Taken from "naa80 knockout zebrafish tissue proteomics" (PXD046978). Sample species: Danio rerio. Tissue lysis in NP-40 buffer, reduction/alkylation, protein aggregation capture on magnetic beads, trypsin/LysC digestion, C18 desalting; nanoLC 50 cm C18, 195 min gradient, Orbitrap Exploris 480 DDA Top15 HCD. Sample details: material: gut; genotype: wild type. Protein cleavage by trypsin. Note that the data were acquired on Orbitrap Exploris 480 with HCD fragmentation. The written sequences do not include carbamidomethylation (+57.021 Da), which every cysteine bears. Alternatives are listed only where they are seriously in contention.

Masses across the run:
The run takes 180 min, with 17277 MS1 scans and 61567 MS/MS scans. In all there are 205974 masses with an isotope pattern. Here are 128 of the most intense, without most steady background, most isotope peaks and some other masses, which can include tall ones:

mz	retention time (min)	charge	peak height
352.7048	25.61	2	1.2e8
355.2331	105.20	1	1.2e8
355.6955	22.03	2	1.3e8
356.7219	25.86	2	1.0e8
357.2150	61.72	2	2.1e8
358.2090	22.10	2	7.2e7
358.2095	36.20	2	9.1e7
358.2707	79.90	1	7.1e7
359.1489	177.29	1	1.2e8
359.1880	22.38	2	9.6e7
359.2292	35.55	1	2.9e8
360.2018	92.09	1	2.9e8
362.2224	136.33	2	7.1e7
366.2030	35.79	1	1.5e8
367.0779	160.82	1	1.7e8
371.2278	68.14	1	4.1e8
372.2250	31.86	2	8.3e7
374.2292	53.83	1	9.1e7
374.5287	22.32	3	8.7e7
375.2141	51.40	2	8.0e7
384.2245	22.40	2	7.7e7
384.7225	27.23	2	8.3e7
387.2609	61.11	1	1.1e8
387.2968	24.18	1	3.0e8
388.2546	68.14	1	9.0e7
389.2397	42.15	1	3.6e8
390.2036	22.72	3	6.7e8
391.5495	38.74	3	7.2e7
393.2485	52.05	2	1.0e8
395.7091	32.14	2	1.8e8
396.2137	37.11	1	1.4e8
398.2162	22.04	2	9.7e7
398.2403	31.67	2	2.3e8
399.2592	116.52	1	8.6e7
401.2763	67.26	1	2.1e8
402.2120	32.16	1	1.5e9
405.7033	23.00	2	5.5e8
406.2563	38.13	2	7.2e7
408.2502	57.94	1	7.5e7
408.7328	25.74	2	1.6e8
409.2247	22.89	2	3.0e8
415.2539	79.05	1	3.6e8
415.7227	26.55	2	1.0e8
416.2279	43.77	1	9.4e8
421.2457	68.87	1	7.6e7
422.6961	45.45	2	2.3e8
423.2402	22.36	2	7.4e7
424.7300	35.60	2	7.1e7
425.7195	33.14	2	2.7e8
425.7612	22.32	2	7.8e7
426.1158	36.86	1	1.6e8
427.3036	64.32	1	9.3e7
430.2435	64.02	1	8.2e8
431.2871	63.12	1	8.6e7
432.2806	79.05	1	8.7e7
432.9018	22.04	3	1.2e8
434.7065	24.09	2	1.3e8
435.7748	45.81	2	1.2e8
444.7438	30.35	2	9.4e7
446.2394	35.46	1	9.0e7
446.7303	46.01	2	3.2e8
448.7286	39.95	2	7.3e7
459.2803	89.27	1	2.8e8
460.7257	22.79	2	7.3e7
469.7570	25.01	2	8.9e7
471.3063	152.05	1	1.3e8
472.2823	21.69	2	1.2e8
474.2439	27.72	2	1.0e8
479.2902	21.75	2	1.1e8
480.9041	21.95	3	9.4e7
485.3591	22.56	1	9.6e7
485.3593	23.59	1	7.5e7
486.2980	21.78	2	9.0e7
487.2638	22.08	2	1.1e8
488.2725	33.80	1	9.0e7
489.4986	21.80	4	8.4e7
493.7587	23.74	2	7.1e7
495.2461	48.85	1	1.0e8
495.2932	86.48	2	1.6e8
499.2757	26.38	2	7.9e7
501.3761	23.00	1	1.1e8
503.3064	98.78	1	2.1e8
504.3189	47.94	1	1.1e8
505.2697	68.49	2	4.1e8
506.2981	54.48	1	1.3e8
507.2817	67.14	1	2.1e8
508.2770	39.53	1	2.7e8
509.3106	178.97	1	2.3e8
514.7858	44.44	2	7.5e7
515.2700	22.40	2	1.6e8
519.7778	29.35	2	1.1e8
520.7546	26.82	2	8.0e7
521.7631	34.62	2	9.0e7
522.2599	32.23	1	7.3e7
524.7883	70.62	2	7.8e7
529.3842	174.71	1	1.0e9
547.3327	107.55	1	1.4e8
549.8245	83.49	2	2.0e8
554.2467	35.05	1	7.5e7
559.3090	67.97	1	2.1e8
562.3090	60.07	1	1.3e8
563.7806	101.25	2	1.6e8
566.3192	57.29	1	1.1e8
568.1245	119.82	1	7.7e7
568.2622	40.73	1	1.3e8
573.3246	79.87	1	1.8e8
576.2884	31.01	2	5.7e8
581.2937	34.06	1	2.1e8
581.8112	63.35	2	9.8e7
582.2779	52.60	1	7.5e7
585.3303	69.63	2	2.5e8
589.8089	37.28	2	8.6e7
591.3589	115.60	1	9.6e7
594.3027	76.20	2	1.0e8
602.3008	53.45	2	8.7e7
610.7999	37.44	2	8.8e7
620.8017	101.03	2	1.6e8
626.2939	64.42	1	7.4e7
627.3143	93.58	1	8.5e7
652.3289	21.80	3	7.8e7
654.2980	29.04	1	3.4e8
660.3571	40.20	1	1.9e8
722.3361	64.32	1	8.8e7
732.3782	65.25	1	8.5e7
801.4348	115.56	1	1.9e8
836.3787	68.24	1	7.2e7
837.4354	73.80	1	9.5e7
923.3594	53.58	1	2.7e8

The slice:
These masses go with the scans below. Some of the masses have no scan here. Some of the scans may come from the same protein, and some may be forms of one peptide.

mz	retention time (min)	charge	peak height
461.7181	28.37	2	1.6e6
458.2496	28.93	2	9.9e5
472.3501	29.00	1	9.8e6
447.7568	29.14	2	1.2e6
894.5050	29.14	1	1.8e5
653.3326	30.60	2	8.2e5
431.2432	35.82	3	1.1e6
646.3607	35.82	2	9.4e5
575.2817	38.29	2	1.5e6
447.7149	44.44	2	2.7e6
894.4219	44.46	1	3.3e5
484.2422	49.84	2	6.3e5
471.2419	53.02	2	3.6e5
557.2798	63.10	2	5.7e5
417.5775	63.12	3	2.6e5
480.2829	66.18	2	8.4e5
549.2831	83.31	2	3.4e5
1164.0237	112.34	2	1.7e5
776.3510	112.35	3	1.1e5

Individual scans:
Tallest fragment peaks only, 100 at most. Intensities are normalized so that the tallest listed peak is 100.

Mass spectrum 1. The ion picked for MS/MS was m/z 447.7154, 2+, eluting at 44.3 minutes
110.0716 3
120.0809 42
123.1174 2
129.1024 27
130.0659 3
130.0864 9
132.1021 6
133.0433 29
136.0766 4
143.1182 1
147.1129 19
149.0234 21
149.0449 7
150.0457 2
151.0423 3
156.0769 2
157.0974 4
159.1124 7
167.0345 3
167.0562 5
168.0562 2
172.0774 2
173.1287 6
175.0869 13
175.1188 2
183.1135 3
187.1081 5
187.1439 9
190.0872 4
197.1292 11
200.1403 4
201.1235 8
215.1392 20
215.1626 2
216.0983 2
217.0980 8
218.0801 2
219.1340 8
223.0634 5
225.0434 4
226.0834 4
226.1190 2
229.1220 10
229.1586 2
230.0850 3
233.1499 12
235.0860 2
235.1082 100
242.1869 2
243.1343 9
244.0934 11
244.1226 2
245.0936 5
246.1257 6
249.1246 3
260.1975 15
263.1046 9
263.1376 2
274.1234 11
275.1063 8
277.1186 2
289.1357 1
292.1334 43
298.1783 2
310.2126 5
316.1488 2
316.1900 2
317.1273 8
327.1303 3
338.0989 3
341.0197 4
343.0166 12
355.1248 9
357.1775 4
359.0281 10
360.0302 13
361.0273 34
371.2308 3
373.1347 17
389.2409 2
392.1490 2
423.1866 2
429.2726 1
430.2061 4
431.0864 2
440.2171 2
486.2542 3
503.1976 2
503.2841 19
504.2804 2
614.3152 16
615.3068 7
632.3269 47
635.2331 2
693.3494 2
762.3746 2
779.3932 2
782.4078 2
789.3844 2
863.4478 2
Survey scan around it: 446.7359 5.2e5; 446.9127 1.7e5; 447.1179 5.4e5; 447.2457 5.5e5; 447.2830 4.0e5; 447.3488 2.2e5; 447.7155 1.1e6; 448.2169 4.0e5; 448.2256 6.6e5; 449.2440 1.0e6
Peak identities: 147.11 is y1, 260.20 is y2, 389.24 is y3, 503.28 is y4, 632.33 is y5, 779.39 is y6, 263.10 is b2, 392.15 is b3, 635.23 is b5, 129.10 is y1-H2O, 130.09 is y1-NH3, 242.19 is y2-H2O, 371.23 is y3-H2O, 486.25 is y4-NH3, 614.32 is y5-H2O, 615.31 is y5-NH3, 762.37 is y6-NH3, 245.09 is b2-H2O, 235.11 is a2, 355.12 is ENE-H2O internal, 357.18 is NEI internal, 373.13 is ENE internal, 120.08 is imm F
Peptide: DFENEIK
Probability: 0.99
Could also be: n/a
Protein: Sucrase-isomaltase, intestinal (si, A0AC58HWA7)

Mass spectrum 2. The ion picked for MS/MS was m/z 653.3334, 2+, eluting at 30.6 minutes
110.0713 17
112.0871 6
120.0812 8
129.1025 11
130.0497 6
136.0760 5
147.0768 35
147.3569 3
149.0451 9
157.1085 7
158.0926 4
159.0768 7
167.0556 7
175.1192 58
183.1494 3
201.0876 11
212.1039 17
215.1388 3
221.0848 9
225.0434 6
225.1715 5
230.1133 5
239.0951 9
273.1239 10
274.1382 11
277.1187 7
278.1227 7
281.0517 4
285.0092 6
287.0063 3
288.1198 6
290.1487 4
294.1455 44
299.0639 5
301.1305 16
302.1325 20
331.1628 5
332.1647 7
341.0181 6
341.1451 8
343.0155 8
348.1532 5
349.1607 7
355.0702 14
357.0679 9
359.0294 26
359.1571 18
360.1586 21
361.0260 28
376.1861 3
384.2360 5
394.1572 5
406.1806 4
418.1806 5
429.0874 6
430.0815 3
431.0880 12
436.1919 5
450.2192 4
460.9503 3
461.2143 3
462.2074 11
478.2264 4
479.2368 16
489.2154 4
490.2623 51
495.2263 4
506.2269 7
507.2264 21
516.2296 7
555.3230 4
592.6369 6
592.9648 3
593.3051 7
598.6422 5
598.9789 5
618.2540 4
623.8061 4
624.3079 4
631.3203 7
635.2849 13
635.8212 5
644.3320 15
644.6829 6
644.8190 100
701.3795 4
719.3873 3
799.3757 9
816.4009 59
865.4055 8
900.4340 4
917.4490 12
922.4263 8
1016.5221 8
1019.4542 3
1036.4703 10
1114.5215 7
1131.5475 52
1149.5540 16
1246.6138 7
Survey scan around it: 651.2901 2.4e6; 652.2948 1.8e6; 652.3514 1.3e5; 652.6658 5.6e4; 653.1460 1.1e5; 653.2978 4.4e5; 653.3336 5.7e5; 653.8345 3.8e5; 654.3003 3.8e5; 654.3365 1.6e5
Peak identities: 175.12 is y1, 290.15 is y2, 490.26 is y4, 865.41 is y7, 922.43 is y8, 1036.47 is y9, 1149.55 is y10, 384.24 is b3, 701.38 is b6, 816.40 is b7, 917.45 is b8, 1016.52 is b9, 1131.55 is b10, 157.11 is y1-H2O, 158.09 is y1-NH3, 294.15 is y5-H2O²⁺, 799.38 is b7-NH3, 450.22 is b8-H2O²⁺, 1114.52 is b10-NH3, 644.33 is precursor-H2O²⁺, 644.82 is precursor-NH3²⁺, 112.09 is imm R-NH3, 136.08 is imm Y
Peptide: RLNGPYDTVDR
Probability: 0.99
Could also be: n/a
Protein: Sucrase-isomaltase, intestinal (si, A0AC58HWA7)

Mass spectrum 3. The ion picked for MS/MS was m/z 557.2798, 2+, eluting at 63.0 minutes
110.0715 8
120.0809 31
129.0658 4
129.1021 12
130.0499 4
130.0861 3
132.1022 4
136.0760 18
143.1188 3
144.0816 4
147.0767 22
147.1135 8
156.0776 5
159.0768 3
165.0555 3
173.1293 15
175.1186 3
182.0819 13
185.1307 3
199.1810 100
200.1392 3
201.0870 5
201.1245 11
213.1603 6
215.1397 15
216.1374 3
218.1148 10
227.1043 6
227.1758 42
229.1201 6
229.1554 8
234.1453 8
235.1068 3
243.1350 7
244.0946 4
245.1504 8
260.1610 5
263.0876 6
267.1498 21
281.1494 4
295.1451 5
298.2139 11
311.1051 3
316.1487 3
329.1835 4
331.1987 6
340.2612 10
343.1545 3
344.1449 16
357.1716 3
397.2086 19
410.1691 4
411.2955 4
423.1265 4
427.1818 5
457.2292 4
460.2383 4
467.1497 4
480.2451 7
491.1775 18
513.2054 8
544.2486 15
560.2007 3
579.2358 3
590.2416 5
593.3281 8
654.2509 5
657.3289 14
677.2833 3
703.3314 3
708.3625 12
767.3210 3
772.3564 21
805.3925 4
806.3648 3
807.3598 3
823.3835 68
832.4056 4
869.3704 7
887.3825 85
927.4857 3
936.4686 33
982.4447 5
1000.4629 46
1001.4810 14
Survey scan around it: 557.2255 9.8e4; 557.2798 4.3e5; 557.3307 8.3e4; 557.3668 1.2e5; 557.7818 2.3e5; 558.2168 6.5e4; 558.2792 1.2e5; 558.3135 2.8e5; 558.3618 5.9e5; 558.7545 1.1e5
Peak identities: 147.11 is y1, 234.15 is y2, 397.21 is y3, 544.25 is y4, 657.33 is y5, 772.36 is y6, 887.38 is y7, 1000.46 is y8, 227.18 is b2, 457.23 is b4, 129.10 is y1-H2O, 130.09 is y1-NH3, 216.14 is y2-H2O, 480.25 is y4-CH4SO, 593.33 is y5-CH4SO, 708.36 is y6-CH4SO, 823.38 is y7-CH4SO, 869.37 is y7-H2O, 936.47 is y8-CH4SO, 199.18 is a2, 201.12 is LD-CO internal, 229.12 is LD internal, 311.11 is M(ox)Y internal, 344.14 is LDD internal, 136.08 is imm Y
Peptide: ILDDLM(ox)YSK
Probability: 0.99
Could also be: n/a
Protein: Sucrase-isomaltase, intestinal (si, A0AC58HWA7)

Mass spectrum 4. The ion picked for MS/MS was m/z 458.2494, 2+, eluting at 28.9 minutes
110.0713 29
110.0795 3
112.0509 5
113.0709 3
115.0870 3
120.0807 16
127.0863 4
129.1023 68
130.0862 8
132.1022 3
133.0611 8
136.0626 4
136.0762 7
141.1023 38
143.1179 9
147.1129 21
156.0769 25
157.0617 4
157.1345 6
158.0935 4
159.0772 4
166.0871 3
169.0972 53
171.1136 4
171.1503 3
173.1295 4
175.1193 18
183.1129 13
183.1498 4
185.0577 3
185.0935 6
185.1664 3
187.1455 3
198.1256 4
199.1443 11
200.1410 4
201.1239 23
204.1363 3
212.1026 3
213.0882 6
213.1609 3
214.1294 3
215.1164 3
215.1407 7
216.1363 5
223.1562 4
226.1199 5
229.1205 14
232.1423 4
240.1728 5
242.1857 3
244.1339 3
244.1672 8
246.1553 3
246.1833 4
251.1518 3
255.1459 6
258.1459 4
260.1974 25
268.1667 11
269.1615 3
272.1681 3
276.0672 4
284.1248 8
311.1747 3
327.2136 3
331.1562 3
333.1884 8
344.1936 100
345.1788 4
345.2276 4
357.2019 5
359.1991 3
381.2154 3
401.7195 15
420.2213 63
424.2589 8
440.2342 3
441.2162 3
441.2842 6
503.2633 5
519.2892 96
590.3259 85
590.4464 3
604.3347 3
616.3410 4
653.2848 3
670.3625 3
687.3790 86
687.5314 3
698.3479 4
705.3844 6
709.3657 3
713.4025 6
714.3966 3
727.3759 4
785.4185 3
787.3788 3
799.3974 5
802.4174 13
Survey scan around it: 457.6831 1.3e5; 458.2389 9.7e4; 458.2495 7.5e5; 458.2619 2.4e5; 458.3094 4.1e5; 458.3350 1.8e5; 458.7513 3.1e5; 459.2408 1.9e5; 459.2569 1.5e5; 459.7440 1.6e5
Peak identities: 175.12 is y1, 232.14 is y2, 333.19 is y3, 420.22 is y4, 519.29 is y5, 590.33 is y6, 687.38 is y7, 344.19 is y7²⁺, 229.12 is b2, 158.09 is y1-NH3, 214.13 is y2-H2O, 215.12 is y2-NH3, 201.12 is a2, 141.10 is PA-CO internal, 143.12 is AV-CO internal, 159.08 is TG internal, 169.10 is PA internal, 171.11 is AV internal, 185.09 is DP-CO internal, 213.09 is DP internal, 258.15 is AVS internal, 268.17 is PAV internal, 284.12 is DPA internal, 345.18 is VSTG internal
Peptide: LDPAVSTGR
Probability: 0.99
Could also be: n/a
Protein: Sucrase-isomaltase, intestinal (si, A0AC58HWA7)

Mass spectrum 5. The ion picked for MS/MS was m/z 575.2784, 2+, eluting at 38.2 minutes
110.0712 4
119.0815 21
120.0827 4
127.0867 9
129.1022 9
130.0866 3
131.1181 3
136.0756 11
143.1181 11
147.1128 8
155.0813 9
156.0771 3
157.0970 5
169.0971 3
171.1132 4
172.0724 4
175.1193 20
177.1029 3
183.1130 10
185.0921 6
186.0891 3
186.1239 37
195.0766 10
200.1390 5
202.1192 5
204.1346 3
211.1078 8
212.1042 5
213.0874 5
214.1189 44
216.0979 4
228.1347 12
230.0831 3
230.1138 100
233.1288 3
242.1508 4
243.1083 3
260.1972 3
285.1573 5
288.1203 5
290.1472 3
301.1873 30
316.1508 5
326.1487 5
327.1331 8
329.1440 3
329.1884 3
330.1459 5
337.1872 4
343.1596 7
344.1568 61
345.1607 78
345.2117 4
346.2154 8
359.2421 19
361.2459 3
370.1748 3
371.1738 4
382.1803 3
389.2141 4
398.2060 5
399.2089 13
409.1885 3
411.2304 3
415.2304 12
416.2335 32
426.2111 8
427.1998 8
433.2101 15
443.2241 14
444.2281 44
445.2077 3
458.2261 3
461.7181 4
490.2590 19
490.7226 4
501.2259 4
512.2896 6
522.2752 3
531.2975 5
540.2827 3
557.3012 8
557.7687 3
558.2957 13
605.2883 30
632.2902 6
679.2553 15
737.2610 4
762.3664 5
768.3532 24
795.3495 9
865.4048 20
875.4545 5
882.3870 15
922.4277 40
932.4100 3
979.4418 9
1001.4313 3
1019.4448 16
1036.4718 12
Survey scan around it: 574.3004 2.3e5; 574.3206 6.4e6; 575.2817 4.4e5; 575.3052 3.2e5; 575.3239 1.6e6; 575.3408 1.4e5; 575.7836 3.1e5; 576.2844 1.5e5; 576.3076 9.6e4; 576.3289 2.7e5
Compared with scan 2, this peptide measures about 156.11 Da lighter. Shared peaks include that scan's y1, y2, y4, y7, y8 and y9.
Peak identities: 175.12 is y1, 290.15 is y2, 389.21 is y3, 490.26 is y4, 605.29 is y5, 768.35 is y6, 865.40 is y7, 433.21 is y7²⁺, 922.43 is y8, 461.72 is y8²⁺, 1036.47 is y9, 228.13 is b2, 285.16 is b3, 1019.44 is y9-NH3, 211.11 is b2-NH3, 200.14 is a2, 316.15 is DTV internal, 136.08 is imm Y
Peptide: LNGPYDTVDR
Probability: 0.90
Could also be: n/a
Protein: Sucrase-isomaltase, intestinal (si, A0AC58HWA7)

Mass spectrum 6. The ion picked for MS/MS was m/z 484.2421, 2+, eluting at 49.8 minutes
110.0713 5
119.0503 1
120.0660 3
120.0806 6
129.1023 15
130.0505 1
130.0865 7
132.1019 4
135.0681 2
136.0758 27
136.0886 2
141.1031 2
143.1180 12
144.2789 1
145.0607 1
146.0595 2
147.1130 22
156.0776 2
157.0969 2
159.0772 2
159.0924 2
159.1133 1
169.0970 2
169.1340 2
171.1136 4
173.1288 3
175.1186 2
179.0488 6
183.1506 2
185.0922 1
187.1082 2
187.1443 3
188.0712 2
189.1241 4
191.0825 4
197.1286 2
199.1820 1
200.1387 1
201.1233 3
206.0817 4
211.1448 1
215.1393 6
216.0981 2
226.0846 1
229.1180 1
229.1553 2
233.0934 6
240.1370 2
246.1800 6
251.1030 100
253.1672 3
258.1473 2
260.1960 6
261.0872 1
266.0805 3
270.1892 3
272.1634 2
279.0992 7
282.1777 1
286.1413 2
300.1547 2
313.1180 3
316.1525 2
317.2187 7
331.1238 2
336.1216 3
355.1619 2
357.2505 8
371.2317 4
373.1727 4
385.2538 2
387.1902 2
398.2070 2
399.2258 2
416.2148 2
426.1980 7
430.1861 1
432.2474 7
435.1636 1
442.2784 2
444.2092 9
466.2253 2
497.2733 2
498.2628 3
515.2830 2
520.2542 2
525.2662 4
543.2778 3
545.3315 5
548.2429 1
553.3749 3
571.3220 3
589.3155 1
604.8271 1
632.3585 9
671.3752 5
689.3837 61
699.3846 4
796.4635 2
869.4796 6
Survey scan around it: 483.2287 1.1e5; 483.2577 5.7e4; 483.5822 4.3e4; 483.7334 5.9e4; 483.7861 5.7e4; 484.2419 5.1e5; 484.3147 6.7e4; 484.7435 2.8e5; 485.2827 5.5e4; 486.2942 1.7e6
Peak identities: 147.11 is y1, 246.18 is y2, 317.22 is y3, 432.25 is y4, 545.33 is y5, 632.36 is y6, 689.38 is y7, 279.10 is b2, 336.12 is b3, 129.10 is y1-H2O, 130.09 is y1-NH3, 229.16 is y2-NH3, 671.38 is y7-H2O, 261.09 is b2-H2O, 251.10 is a2, 143.12 is AV-CO internal, 145.06 is GS internal, 171.11 is AV internal, 173.13 is SL-CO internal, 201.12 is SL internal, 229.12 is LD internal, 258.15 is GSL internal, 286.14 is DAV internal, 300.15 is LDA internal, 316.15 is SLD internal, 373.17 is GSLD internal, 387.19 is SLDA internal, 399.23 is LDAV internal, 136.08 is imm Y
Peptide: DYGSLDAVK
Probability: 0.99
Could also be: n/a
Protein: Sucrase-isomaltase, intestinal (si, A0AC58HWA7)

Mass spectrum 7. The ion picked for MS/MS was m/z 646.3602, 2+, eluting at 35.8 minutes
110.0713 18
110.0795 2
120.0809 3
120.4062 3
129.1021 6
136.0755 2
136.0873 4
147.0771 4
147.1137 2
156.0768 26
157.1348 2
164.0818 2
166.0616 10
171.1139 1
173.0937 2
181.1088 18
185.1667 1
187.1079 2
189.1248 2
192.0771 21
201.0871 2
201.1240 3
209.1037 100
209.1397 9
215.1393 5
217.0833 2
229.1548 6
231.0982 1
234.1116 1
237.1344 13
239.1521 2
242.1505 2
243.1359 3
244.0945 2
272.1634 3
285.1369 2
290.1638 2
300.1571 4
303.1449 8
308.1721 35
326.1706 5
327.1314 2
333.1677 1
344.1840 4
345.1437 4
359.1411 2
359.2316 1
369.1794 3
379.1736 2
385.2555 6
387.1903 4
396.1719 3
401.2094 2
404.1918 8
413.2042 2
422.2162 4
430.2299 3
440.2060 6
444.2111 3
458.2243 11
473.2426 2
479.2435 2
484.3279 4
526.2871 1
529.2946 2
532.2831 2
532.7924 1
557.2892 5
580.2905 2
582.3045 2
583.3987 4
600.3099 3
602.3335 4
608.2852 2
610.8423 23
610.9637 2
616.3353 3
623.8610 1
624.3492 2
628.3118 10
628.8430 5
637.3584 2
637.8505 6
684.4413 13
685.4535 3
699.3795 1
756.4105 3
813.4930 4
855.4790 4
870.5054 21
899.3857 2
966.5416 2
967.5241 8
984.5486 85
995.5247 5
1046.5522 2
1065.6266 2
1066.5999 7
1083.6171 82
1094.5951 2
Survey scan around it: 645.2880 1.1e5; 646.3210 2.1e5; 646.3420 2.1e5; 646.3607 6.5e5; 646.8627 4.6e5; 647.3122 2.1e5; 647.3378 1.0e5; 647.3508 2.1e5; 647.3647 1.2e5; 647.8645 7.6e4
Peak identities: 229.15 is y2, 385.26 is y3, 484.33 is y4, 583.40 is y5, 684.44 is y6, 813.49 is y7, 870.51 is y8, 984.55 is y9, 1083.62 is y10, 610.84 is y11²⁺, 209.10 is b2, 308.17 is b3, 422.22 is b4, 608.29 is b6, 532.28 is b10²⁺, 966.54 is y9-H2O, 967.52 is y9-NH3, 1066.60 is y10-NH3, 602.33 is y11-NH3²⁺, 290.16 is b3-H2O, 181.11 is a2, 637.36 is precursor-H2O²⁺, 637.85 is precursor-NH3²⁺, 201.12 is TV internal, 209.14 is HV-CO internal, 231.10 is ET internal, 237.13 is HV internal, 387.19 is GETV internal, 110.07 is imm H
Peptide: AHVNGETVVRPL
Probability: 0.99
Could also be: n/a
Protein: Sucrase-isomaltase, intestinal (si, A0AC58HWA7)

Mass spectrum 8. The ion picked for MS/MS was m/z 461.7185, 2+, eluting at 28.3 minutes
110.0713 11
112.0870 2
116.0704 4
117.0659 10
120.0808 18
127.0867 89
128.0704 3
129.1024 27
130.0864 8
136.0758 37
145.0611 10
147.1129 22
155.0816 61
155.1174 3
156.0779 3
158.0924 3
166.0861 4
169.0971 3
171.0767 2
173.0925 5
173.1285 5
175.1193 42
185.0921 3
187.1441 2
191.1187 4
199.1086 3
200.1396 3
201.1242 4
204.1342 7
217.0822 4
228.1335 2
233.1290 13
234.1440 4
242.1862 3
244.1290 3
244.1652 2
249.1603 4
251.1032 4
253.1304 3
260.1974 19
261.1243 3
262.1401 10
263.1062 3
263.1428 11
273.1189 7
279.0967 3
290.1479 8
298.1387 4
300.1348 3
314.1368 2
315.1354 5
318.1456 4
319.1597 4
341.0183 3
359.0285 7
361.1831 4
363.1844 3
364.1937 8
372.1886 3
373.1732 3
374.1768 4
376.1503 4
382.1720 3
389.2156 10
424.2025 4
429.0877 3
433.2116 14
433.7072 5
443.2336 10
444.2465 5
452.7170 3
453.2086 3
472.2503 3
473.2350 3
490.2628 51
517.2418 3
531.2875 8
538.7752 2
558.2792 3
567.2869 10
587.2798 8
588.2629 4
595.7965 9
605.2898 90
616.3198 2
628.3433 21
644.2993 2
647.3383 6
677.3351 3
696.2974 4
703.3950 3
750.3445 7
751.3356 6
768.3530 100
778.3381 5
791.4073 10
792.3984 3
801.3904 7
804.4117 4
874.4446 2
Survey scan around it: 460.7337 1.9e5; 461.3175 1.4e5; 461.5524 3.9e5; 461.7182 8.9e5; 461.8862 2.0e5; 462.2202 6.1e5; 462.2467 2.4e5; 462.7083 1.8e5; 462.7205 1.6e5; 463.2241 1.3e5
Against scan 5, this peptide measures about 227.12 Da lighter. Shared peaks include that scan's y1, y2, y3, y4, y5, y6 and y7²⁺.
Peak identities: 175.12 is y1, 290.15 is y2, 389.22 is y3, 490.26 is y4, 605.29 is y5, 768.35 is y6, 433.21 is y7²⁺, 155.08 is b2, 318.15 is b3, 158.09 is y1-NH3, 273.12 is y2-NH3, 372.19 is y3-NH3, 472.25 is y4-H2O, 473.24 is y4-NH3, 587.28 is y5-H2O, 588.26 is y5-NH3, 750.34 is y6-H2O, 424.20 is y7-H2O²⁺, 300.13 is b3-H2O, 127.09 is a2, 452.72 is precursor-H2O²⁺, 453.21 is precursor-NH3²⁺, 173.13 is TV-CO internal, 201.12 is TV internal, 217.08 is DT internal, 233.13 is PY-CO internal, 251.10 is YD-CO internal, 261.12 is PY internal, 279.10 is YD internal, 376.15 is PYD internal, 112.09 is imm R-NH3, 136.08 is imm Y
Peptide: GPYDTVDR
Probability: 0.99
Could also be: n/a
Protein: Sucrase-isomaltase, intestinal (si, A0AC58HWA7)

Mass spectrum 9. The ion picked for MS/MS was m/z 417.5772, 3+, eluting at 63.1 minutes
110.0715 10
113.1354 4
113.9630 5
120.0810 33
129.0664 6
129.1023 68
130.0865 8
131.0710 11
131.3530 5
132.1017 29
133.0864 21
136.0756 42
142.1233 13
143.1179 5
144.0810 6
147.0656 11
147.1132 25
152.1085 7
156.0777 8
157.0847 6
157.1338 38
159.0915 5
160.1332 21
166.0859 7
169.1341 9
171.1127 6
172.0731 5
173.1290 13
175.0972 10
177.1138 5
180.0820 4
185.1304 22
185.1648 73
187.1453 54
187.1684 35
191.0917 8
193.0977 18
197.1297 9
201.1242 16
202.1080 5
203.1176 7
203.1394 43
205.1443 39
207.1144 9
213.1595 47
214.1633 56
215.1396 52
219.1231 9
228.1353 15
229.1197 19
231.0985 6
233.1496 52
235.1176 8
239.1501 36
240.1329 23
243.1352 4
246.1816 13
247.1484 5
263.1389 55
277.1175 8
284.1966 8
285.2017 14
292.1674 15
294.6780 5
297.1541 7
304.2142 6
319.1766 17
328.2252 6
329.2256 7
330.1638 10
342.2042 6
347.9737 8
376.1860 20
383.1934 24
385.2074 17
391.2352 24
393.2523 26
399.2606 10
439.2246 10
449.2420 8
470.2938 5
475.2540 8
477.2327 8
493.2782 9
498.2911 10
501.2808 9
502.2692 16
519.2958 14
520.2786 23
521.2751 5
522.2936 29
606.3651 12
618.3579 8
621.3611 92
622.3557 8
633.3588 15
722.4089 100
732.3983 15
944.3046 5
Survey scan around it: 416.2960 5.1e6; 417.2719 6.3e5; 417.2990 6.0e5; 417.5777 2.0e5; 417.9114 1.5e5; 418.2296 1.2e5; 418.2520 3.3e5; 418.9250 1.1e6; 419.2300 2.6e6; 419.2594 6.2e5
Peak identities: 166.09 is y1, 263.14 is y2, 519.30 is y4, 618.36 is y5, 292.17 is b2, 391.24 is b3, 520.28 is b4, 633.36 is b5, 501.28 is y4-H2O, 502.27 is b4-H2O, 120.08 is imm F, 136.08 is imm Y
Peptide: YKVEIVQKPF
Probability: 0.90
Could also be: n/a
Protein: Sucrase-isomaltase, intestinal (si, A0AC58HWA7)

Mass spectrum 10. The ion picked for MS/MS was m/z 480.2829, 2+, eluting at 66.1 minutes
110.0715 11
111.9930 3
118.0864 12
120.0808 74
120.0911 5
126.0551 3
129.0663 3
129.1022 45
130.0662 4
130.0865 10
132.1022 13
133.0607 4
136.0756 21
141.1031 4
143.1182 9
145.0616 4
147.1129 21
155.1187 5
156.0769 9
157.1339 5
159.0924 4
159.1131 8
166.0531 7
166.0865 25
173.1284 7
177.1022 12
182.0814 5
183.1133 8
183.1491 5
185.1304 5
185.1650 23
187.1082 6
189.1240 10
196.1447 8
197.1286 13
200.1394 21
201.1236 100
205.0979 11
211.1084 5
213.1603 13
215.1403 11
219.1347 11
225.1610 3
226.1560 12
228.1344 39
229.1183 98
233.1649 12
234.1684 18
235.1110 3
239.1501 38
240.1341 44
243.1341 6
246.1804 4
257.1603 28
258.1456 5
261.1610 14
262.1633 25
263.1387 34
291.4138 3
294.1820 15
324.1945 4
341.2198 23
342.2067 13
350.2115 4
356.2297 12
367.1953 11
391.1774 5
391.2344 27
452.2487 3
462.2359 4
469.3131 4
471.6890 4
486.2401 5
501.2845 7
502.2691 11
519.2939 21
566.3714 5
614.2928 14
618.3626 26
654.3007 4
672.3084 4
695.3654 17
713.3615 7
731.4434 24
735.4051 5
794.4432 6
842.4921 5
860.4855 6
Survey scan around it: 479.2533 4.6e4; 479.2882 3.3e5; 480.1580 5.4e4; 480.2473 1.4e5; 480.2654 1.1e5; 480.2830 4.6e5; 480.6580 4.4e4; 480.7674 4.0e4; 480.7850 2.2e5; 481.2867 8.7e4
Relative to scan 9, the neutral mass is about 291.16 Da lighter. Recurring here: scan 9's y1, y2, y4 and y5. Shifted by that mass: that scan's b4 to 229.12 (b2 here), b5 to 342.21 (b3 here).
Peak identities: 166.09 is y1, 263.14 is y2, 391.23 is y3, 519.29 is y4, 618.36 is y5, 731.44 is y6, 860.49 is y7, 229.12 is b2, 342.21 is b3, 501.28 is y4-H2O, 502.27 is y4-NH3, 211.11 is b2-H2O, 324.19 is b3-H2O, 201.12 is a2, 341.22 is IVQ internal, 356.23 is VQK internal, 469.31 is IVQK internal, 120.08 is imm F
Peptide: VEIVQKPF
Probability: 0.99
Could also be: n/a
Protein: Sucrase-isomaltase, intestinal (si, A0AC58HWA7)

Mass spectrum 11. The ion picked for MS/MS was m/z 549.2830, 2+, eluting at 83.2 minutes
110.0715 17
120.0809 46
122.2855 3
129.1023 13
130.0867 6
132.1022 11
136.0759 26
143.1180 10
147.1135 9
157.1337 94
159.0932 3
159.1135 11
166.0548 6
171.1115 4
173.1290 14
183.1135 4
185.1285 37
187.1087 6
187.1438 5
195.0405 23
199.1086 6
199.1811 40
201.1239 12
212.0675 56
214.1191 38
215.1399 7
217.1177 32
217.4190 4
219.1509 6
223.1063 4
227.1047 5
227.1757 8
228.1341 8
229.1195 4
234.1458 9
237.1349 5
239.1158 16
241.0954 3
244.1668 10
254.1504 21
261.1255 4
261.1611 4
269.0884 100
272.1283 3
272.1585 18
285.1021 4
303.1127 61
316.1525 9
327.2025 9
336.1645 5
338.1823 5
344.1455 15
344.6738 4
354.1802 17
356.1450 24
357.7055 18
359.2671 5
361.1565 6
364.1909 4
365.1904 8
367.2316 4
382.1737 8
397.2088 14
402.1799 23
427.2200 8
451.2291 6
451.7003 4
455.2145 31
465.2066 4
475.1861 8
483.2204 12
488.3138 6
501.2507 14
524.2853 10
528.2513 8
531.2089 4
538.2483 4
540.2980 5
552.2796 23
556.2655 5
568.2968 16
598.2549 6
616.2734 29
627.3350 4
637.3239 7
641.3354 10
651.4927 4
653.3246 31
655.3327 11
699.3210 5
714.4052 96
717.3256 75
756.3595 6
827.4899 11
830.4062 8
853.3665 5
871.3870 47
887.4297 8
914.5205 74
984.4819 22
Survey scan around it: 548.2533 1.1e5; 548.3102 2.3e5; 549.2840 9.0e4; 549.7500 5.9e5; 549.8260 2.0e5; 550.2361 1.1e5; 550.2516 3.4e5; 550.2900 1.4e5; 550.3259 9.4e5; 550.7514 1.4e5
Relative to scan 3, the neutral mass is about 15.99 Da lighter. Recurring here: that scan's b2, y1, y2 and y3. Moved by the same mass: scan 3's y4 to 528.25, y5 to 641.34, y6 to 756.36, y7 to 871.39, y8 to 984.48.
Peak identities: 147.11 is y1, 234.15 is y2, 397.21 is y3, 528.25 is y4, 641.34 is y5, 756.36 is y6, 871.39 is y7, 984.48 is y8, 227.18 is b2, 129.10 is y1-H2O, 130.09 is y1-NH3, 217.12 is y2-NH3, 853.37 is y7-H2O, 199.18 is a2, 136.08 is imm Y
Peptide: ILDDLMYSK
Probability: 0.90
Could also be: n/a
Protein: Sucrase-isomaltase, intestinal (si, A0AC58HWA7)
Probable co-eluting peptide: AISLPEEVIK (2+, m/z 549.83): 185.13 is b2, 359.27 is y3, 714.41 is y6, 827.49 is y7, 914.52 is y8

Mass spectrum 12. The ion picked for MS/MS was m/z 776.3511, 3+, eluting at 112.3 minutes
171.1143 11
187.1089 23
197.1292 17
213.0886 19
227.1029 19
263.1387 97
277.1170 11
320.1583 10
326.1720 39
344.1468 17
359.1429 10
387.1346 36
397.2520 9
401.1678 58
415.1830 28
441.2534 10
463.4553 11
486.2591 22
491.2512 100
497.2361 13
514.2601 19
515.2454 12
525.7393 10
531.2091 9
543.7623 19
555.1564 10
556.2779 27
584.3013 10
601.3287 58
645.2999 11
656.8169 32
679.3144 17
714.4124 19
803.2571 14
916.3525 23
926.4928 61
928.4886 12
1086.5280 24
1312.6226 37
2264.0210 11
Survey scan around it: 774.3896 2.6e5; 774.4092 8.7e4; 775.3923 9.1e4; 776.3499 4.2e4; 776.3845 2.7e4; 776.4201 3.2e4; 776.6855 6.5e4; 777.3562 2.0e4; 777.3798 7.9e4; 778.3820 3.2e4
Peak identities: 601.33 is y5, 714.41 is y6, 926.49 is y8, 1086.53 is y9, 543.76 is y9²⁺, 1312.62 is y11, 656.82 is y11²⁺, 803.26 is b8, 916.35 is b9, 486.26 is y4-H2O, 584.30 is y5-NH3, 326.17 is PDI internal, 387.13 is PEC internal
Peptide: EDSGSDPDIVPECPDIPLTDR
Probability: 0.90
Could also be: n/a
Protein: Sucrase-isomaltase, intestinal (si, A0AC58HWA7)

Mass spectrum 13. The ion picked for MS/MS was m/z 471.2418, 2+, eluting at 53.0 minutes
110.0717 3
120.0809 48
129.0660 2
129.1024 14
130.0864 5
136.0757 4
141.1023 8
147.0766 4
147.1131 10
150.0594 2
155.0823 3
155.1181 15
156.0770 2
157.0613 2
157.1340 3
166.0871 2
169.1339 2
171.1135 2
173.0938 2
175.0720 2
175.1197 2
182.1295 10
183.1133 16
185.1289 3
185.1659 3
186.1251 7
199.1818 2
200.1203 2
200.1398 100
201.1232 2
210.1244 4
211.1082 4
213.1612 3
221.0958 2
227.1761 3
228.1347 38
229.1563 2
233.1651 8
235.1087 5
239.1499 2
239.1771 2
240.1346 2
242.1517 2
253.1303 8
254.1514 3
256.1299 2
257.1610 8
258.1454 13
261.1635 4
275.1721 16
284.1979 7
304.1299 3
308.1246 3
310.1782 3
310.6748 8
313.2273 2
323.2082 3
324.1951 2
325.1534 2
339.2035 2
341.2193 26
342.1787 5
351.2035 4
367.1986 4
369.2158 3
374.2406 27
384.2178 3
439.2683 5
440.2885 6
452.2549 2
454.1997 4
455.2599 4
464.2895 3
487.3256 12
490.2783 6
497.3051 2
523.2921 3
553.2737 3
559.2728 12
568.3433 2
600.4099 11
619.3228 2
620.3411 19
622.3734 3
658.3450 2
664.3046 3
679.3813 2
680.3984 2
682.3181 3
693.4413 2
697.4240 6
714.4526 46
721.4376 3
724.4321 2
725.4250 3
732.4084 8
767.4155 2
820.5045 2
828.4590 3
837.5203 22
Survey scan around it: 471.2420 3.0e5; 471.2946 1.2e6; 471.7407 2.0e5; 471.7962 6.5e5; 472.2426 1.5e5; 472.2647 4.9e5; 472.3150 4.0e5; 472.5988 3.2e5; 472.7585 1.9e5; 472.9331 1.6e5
Peak identities: 310.18 is y2, 367.20 is y3, 523.29 is y5, 620.34 is y6, 310.67 is y6²⁺, 767.42 is y7, 175.07 is b2, 157.06 is b2-H2O, 304.13 is b3-H2O, 147.08 is a2, 120.08 is imm F, 136.08 is imm Y
Peptide: SSFPGVGKY
Probability: 0.60
Could also be: n/a
Protein: Sucrase-isomaltase, intestinal (si, A0AC58HWA7), if the peptide is right

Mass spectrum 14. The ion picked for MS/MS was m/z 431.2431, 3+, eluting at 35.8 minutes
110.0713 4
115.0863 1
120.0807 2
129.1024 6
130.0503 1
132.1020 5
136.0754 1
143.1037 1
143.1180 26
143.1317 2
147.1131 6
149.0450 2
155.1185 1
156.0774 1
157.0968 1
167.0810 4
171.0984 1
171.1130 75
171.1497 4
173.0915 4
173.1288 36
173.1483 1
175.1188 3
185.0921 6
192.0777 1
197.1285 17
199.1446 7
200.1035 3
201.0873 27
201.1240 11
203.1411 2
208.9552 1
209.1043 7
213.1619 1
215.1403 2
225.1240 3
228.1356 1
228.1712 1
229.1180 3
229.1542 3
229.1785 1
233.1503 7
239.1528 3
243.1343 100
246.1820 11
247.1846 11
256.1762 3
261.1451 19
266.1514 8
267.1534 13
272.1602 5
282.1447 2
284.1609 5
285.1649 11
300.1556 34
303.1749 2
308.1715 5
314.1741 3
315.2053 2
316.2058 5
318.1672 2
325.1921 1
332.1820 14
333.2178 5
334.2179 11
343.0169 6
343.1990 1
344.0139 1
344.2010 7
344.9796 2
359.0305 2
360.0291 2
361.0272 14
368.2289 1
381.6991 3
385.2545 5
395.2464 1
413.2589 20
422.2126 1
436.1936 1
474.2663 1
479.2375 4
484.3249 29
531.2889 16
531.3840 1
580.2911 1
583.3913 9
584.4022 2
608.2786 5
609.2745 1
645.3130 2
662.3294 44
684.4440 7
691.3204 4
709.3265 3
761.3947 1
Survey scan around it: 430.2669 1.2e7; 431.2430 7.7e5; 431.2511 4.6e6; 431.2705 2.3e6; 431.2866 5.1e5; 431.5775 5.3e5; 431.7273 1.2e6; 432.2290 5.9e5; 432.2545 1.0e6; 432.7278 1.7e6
The same neutral mass as scan 7, in a different charge state and at about the same time. Recurring here: scan 7's b3, b4, b6, y2, y3, y4, y5 and y6.
Peak identities: 132.10 is y1, 229.15 is y2, 385.25 is y3, 484.32 is y4, 583.39 is y5, 684.44 is y6, 209.10 is b2, 308.17 is b3, 422.21 is b4, 479.24 is b5, 608.28 is b6, 709.33 is b7, 368.23 is y3-NH3, 691.32 is b7-H2O, 110.07 is imm H
Peptide: AHVNGETVVRPL
Probability: 0.90
Could also be: n/a
Protein: Sucrase-isomaltase, intestinal (si, A0AC58HWA7)

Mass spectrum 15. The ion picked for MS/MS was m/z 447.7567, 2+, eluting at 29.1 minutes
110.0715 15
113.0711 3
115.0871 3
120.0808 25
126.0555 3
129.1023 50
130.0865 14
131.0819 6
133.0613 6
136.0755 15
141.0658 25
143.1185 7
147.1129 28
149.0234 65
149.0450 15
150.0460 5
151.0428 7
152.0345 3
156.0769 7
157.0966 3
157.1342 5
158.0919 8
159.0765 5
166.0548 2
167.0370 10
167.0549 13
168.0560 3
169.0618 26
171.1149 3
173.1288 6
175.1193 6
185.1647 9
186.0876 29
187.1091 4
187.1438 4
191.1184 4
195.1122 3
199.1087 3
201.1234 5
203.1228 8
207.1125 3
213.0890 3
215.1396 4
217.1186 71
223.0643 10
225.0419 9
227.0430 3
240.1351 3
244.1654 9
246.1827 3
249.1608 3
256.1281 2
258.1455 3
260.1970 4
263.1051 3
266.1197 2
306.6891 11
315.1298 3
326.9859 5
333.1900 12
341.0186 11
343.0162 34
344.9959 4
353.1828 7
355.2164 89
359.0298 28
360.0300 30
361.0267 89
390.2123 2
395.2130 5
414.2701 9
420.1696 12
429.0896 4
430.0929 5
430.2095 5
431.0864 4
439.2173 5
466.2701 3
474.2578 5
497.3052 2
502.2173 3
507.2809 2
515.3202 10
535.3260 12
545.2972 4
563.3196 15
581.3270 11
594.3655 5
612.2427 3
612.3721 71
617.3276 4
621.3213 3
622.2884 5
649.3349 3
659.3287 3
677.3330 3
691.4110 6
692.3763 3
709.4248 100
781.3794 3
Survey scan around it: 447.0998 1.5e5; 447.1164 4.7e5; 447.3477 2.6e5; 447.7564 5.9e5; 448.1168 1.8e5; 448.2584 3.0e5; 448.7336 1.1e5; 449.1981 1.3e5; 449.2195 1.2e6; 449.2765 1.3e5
Peak identities: 147.11 is y1, 260.20 is y2, 414.27 is y4, 515.32 is y5, 612.37 is y6, 306.69 is y6²⁺, 709.42 is y7, 355.22 is y7²⁺, 186.09 is b2, 129.10 is y1-H2O, 130.09 is y1-NH3, 497.31 is y5-H2O, 249.16 is y5-H2O²⁺, 594.37 is y6-H2O, 691.41 is y7-H2O, 169.06 is b2-NH3, 158.09 is a2, 256.13 is PTG internal, 353.18 is PPTG internal, 466.27 is PTGPL internal, 563.32 is PPTGPL internal
Peptide: ANPPTGPLK
Probability: 0.99
Could also be: n/a
Protein: Sucrase-isomaltase, intestinal (si, A0AC58HWA7)

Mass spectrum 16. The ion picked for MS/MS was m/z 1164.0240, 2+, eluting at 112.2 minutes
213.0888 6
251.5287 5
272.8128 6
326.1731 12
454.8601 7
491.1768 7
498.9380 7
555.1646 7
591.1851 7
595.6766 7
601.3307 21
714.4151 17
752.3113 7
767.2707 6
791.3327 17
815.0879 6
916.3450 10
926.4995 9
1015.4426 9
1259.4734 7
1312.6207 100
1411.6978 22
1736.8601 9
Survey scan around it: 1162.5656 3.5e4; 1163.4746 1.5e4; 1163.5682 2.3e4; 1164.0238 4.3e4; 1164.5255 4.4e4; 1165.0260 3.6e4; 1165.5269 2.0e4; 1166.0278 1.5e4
Same neutral mass as scan 12, at another charge and at about the same time. Shared peaks include that scan's b9, y5, y6, y8 and y11.
Peak identities: 601.33 is y5, 714.42 is y6, 926.50 is y8, 1312.62 is y11, 1411.70 is y12, 1736.86 is y15, 591.19 is b6, 916.35 is b9, 213.09 is DP internal, 326.17 is PDI internal
Peptide: EDSGSDPDIVPECPDIPLTDR
Probability: 0.90
Could also be: n/a
Protein: Sucrase-isomaltase, intestinal (si, A0AC58HWA7)

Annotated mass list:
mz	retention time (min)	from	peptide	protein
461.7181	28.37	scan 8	GPYDTVDR	Sucrase-isomaltase, intestinal (A0AC58HWA7)
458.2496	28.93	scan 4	LDPAVSTGR	Sucrase-isomaltase, intestinal (A0AC58HWA7)
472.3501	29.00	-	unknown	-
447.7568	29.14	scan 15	ANPPTGPLK	Sucrase-isomaltase, intestinal (A0AC58HWA7)
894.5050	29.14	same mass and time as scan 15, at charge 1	ANPPTGPLK	Sucrase-isomaltase, intestinal (A0AC58HWA7)
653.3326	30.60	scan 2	RLNGPYDTVDR	Sucrase-isomaltase, intestinal (A0AC58HWA7)
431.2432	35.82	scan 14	AHVNGETVVRPL	Sucrase-isomaltase, intestinal (A0AC58HWA7)
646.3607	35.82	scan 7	AHVNGETVVRPL	Sucrase-isomaltase, intestinal (A0AC58HWA7)
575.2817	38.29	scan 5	LNGPYDTVDR	Sucrase-isomaltase, intestinal (A0AC58HWA7)
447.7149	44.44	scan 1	DFENEIK	Sucrase-isomaltase, intestinal (A0AC58HWA7)
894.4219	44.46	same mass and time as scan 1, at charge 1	DFENEIK	Sucrase-isomaltase, intestinal (A0AC58HWA7)
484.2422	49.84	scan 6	DYGSLDAVK	Sucrase-isomaltase, intestinal (A0AC58HWA7)
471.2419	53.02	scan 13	SSFPGVGKY (uncertain)	Sucrase-isomaltase, intestinal (A0AC58HWA7), if the peptide is right
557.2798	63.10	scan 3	ILDDLM(ox)YSK	Sucrase-isomaltase, intestinal (A0AC58HWA7)
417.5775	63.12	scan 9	YKVEIVQKPF	Sucrase-isomaltase, intestinal (A0AC58HWA7)
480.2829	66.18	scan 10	VEIVQKPF	Sucrase-isomaltase, intestinal (A0AC58HWA7)
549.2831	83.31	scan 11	ILDDLMYSK	Sucrase-isomaltase, intestinal (A0AC58HWA7)
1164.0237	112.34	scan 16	EDSGSDPDIVPECPDIPLTDR	Sucrase-isomaltase, intestinal (A0AC58HWA7)
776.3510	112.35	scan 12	EDSGSDPDIVPECPDIPLTDR	Sucrase-isomaltase, intestinal (A0AC58HWA7)

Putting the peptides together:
- Scans 1, 2, 3, 4, 5, 6, 7, 8, 9, 10, 11, 12, 14, 15 and 16: 12 peptides of Sucrase-isomaltase, intestinal (si, A0AC58HWA7). These scans cover residues 41-61, 169-187, 349-357, 414-433, 521-529, 693-704 and 751-757 of its 1809 residues. Scan 13 may belong here too.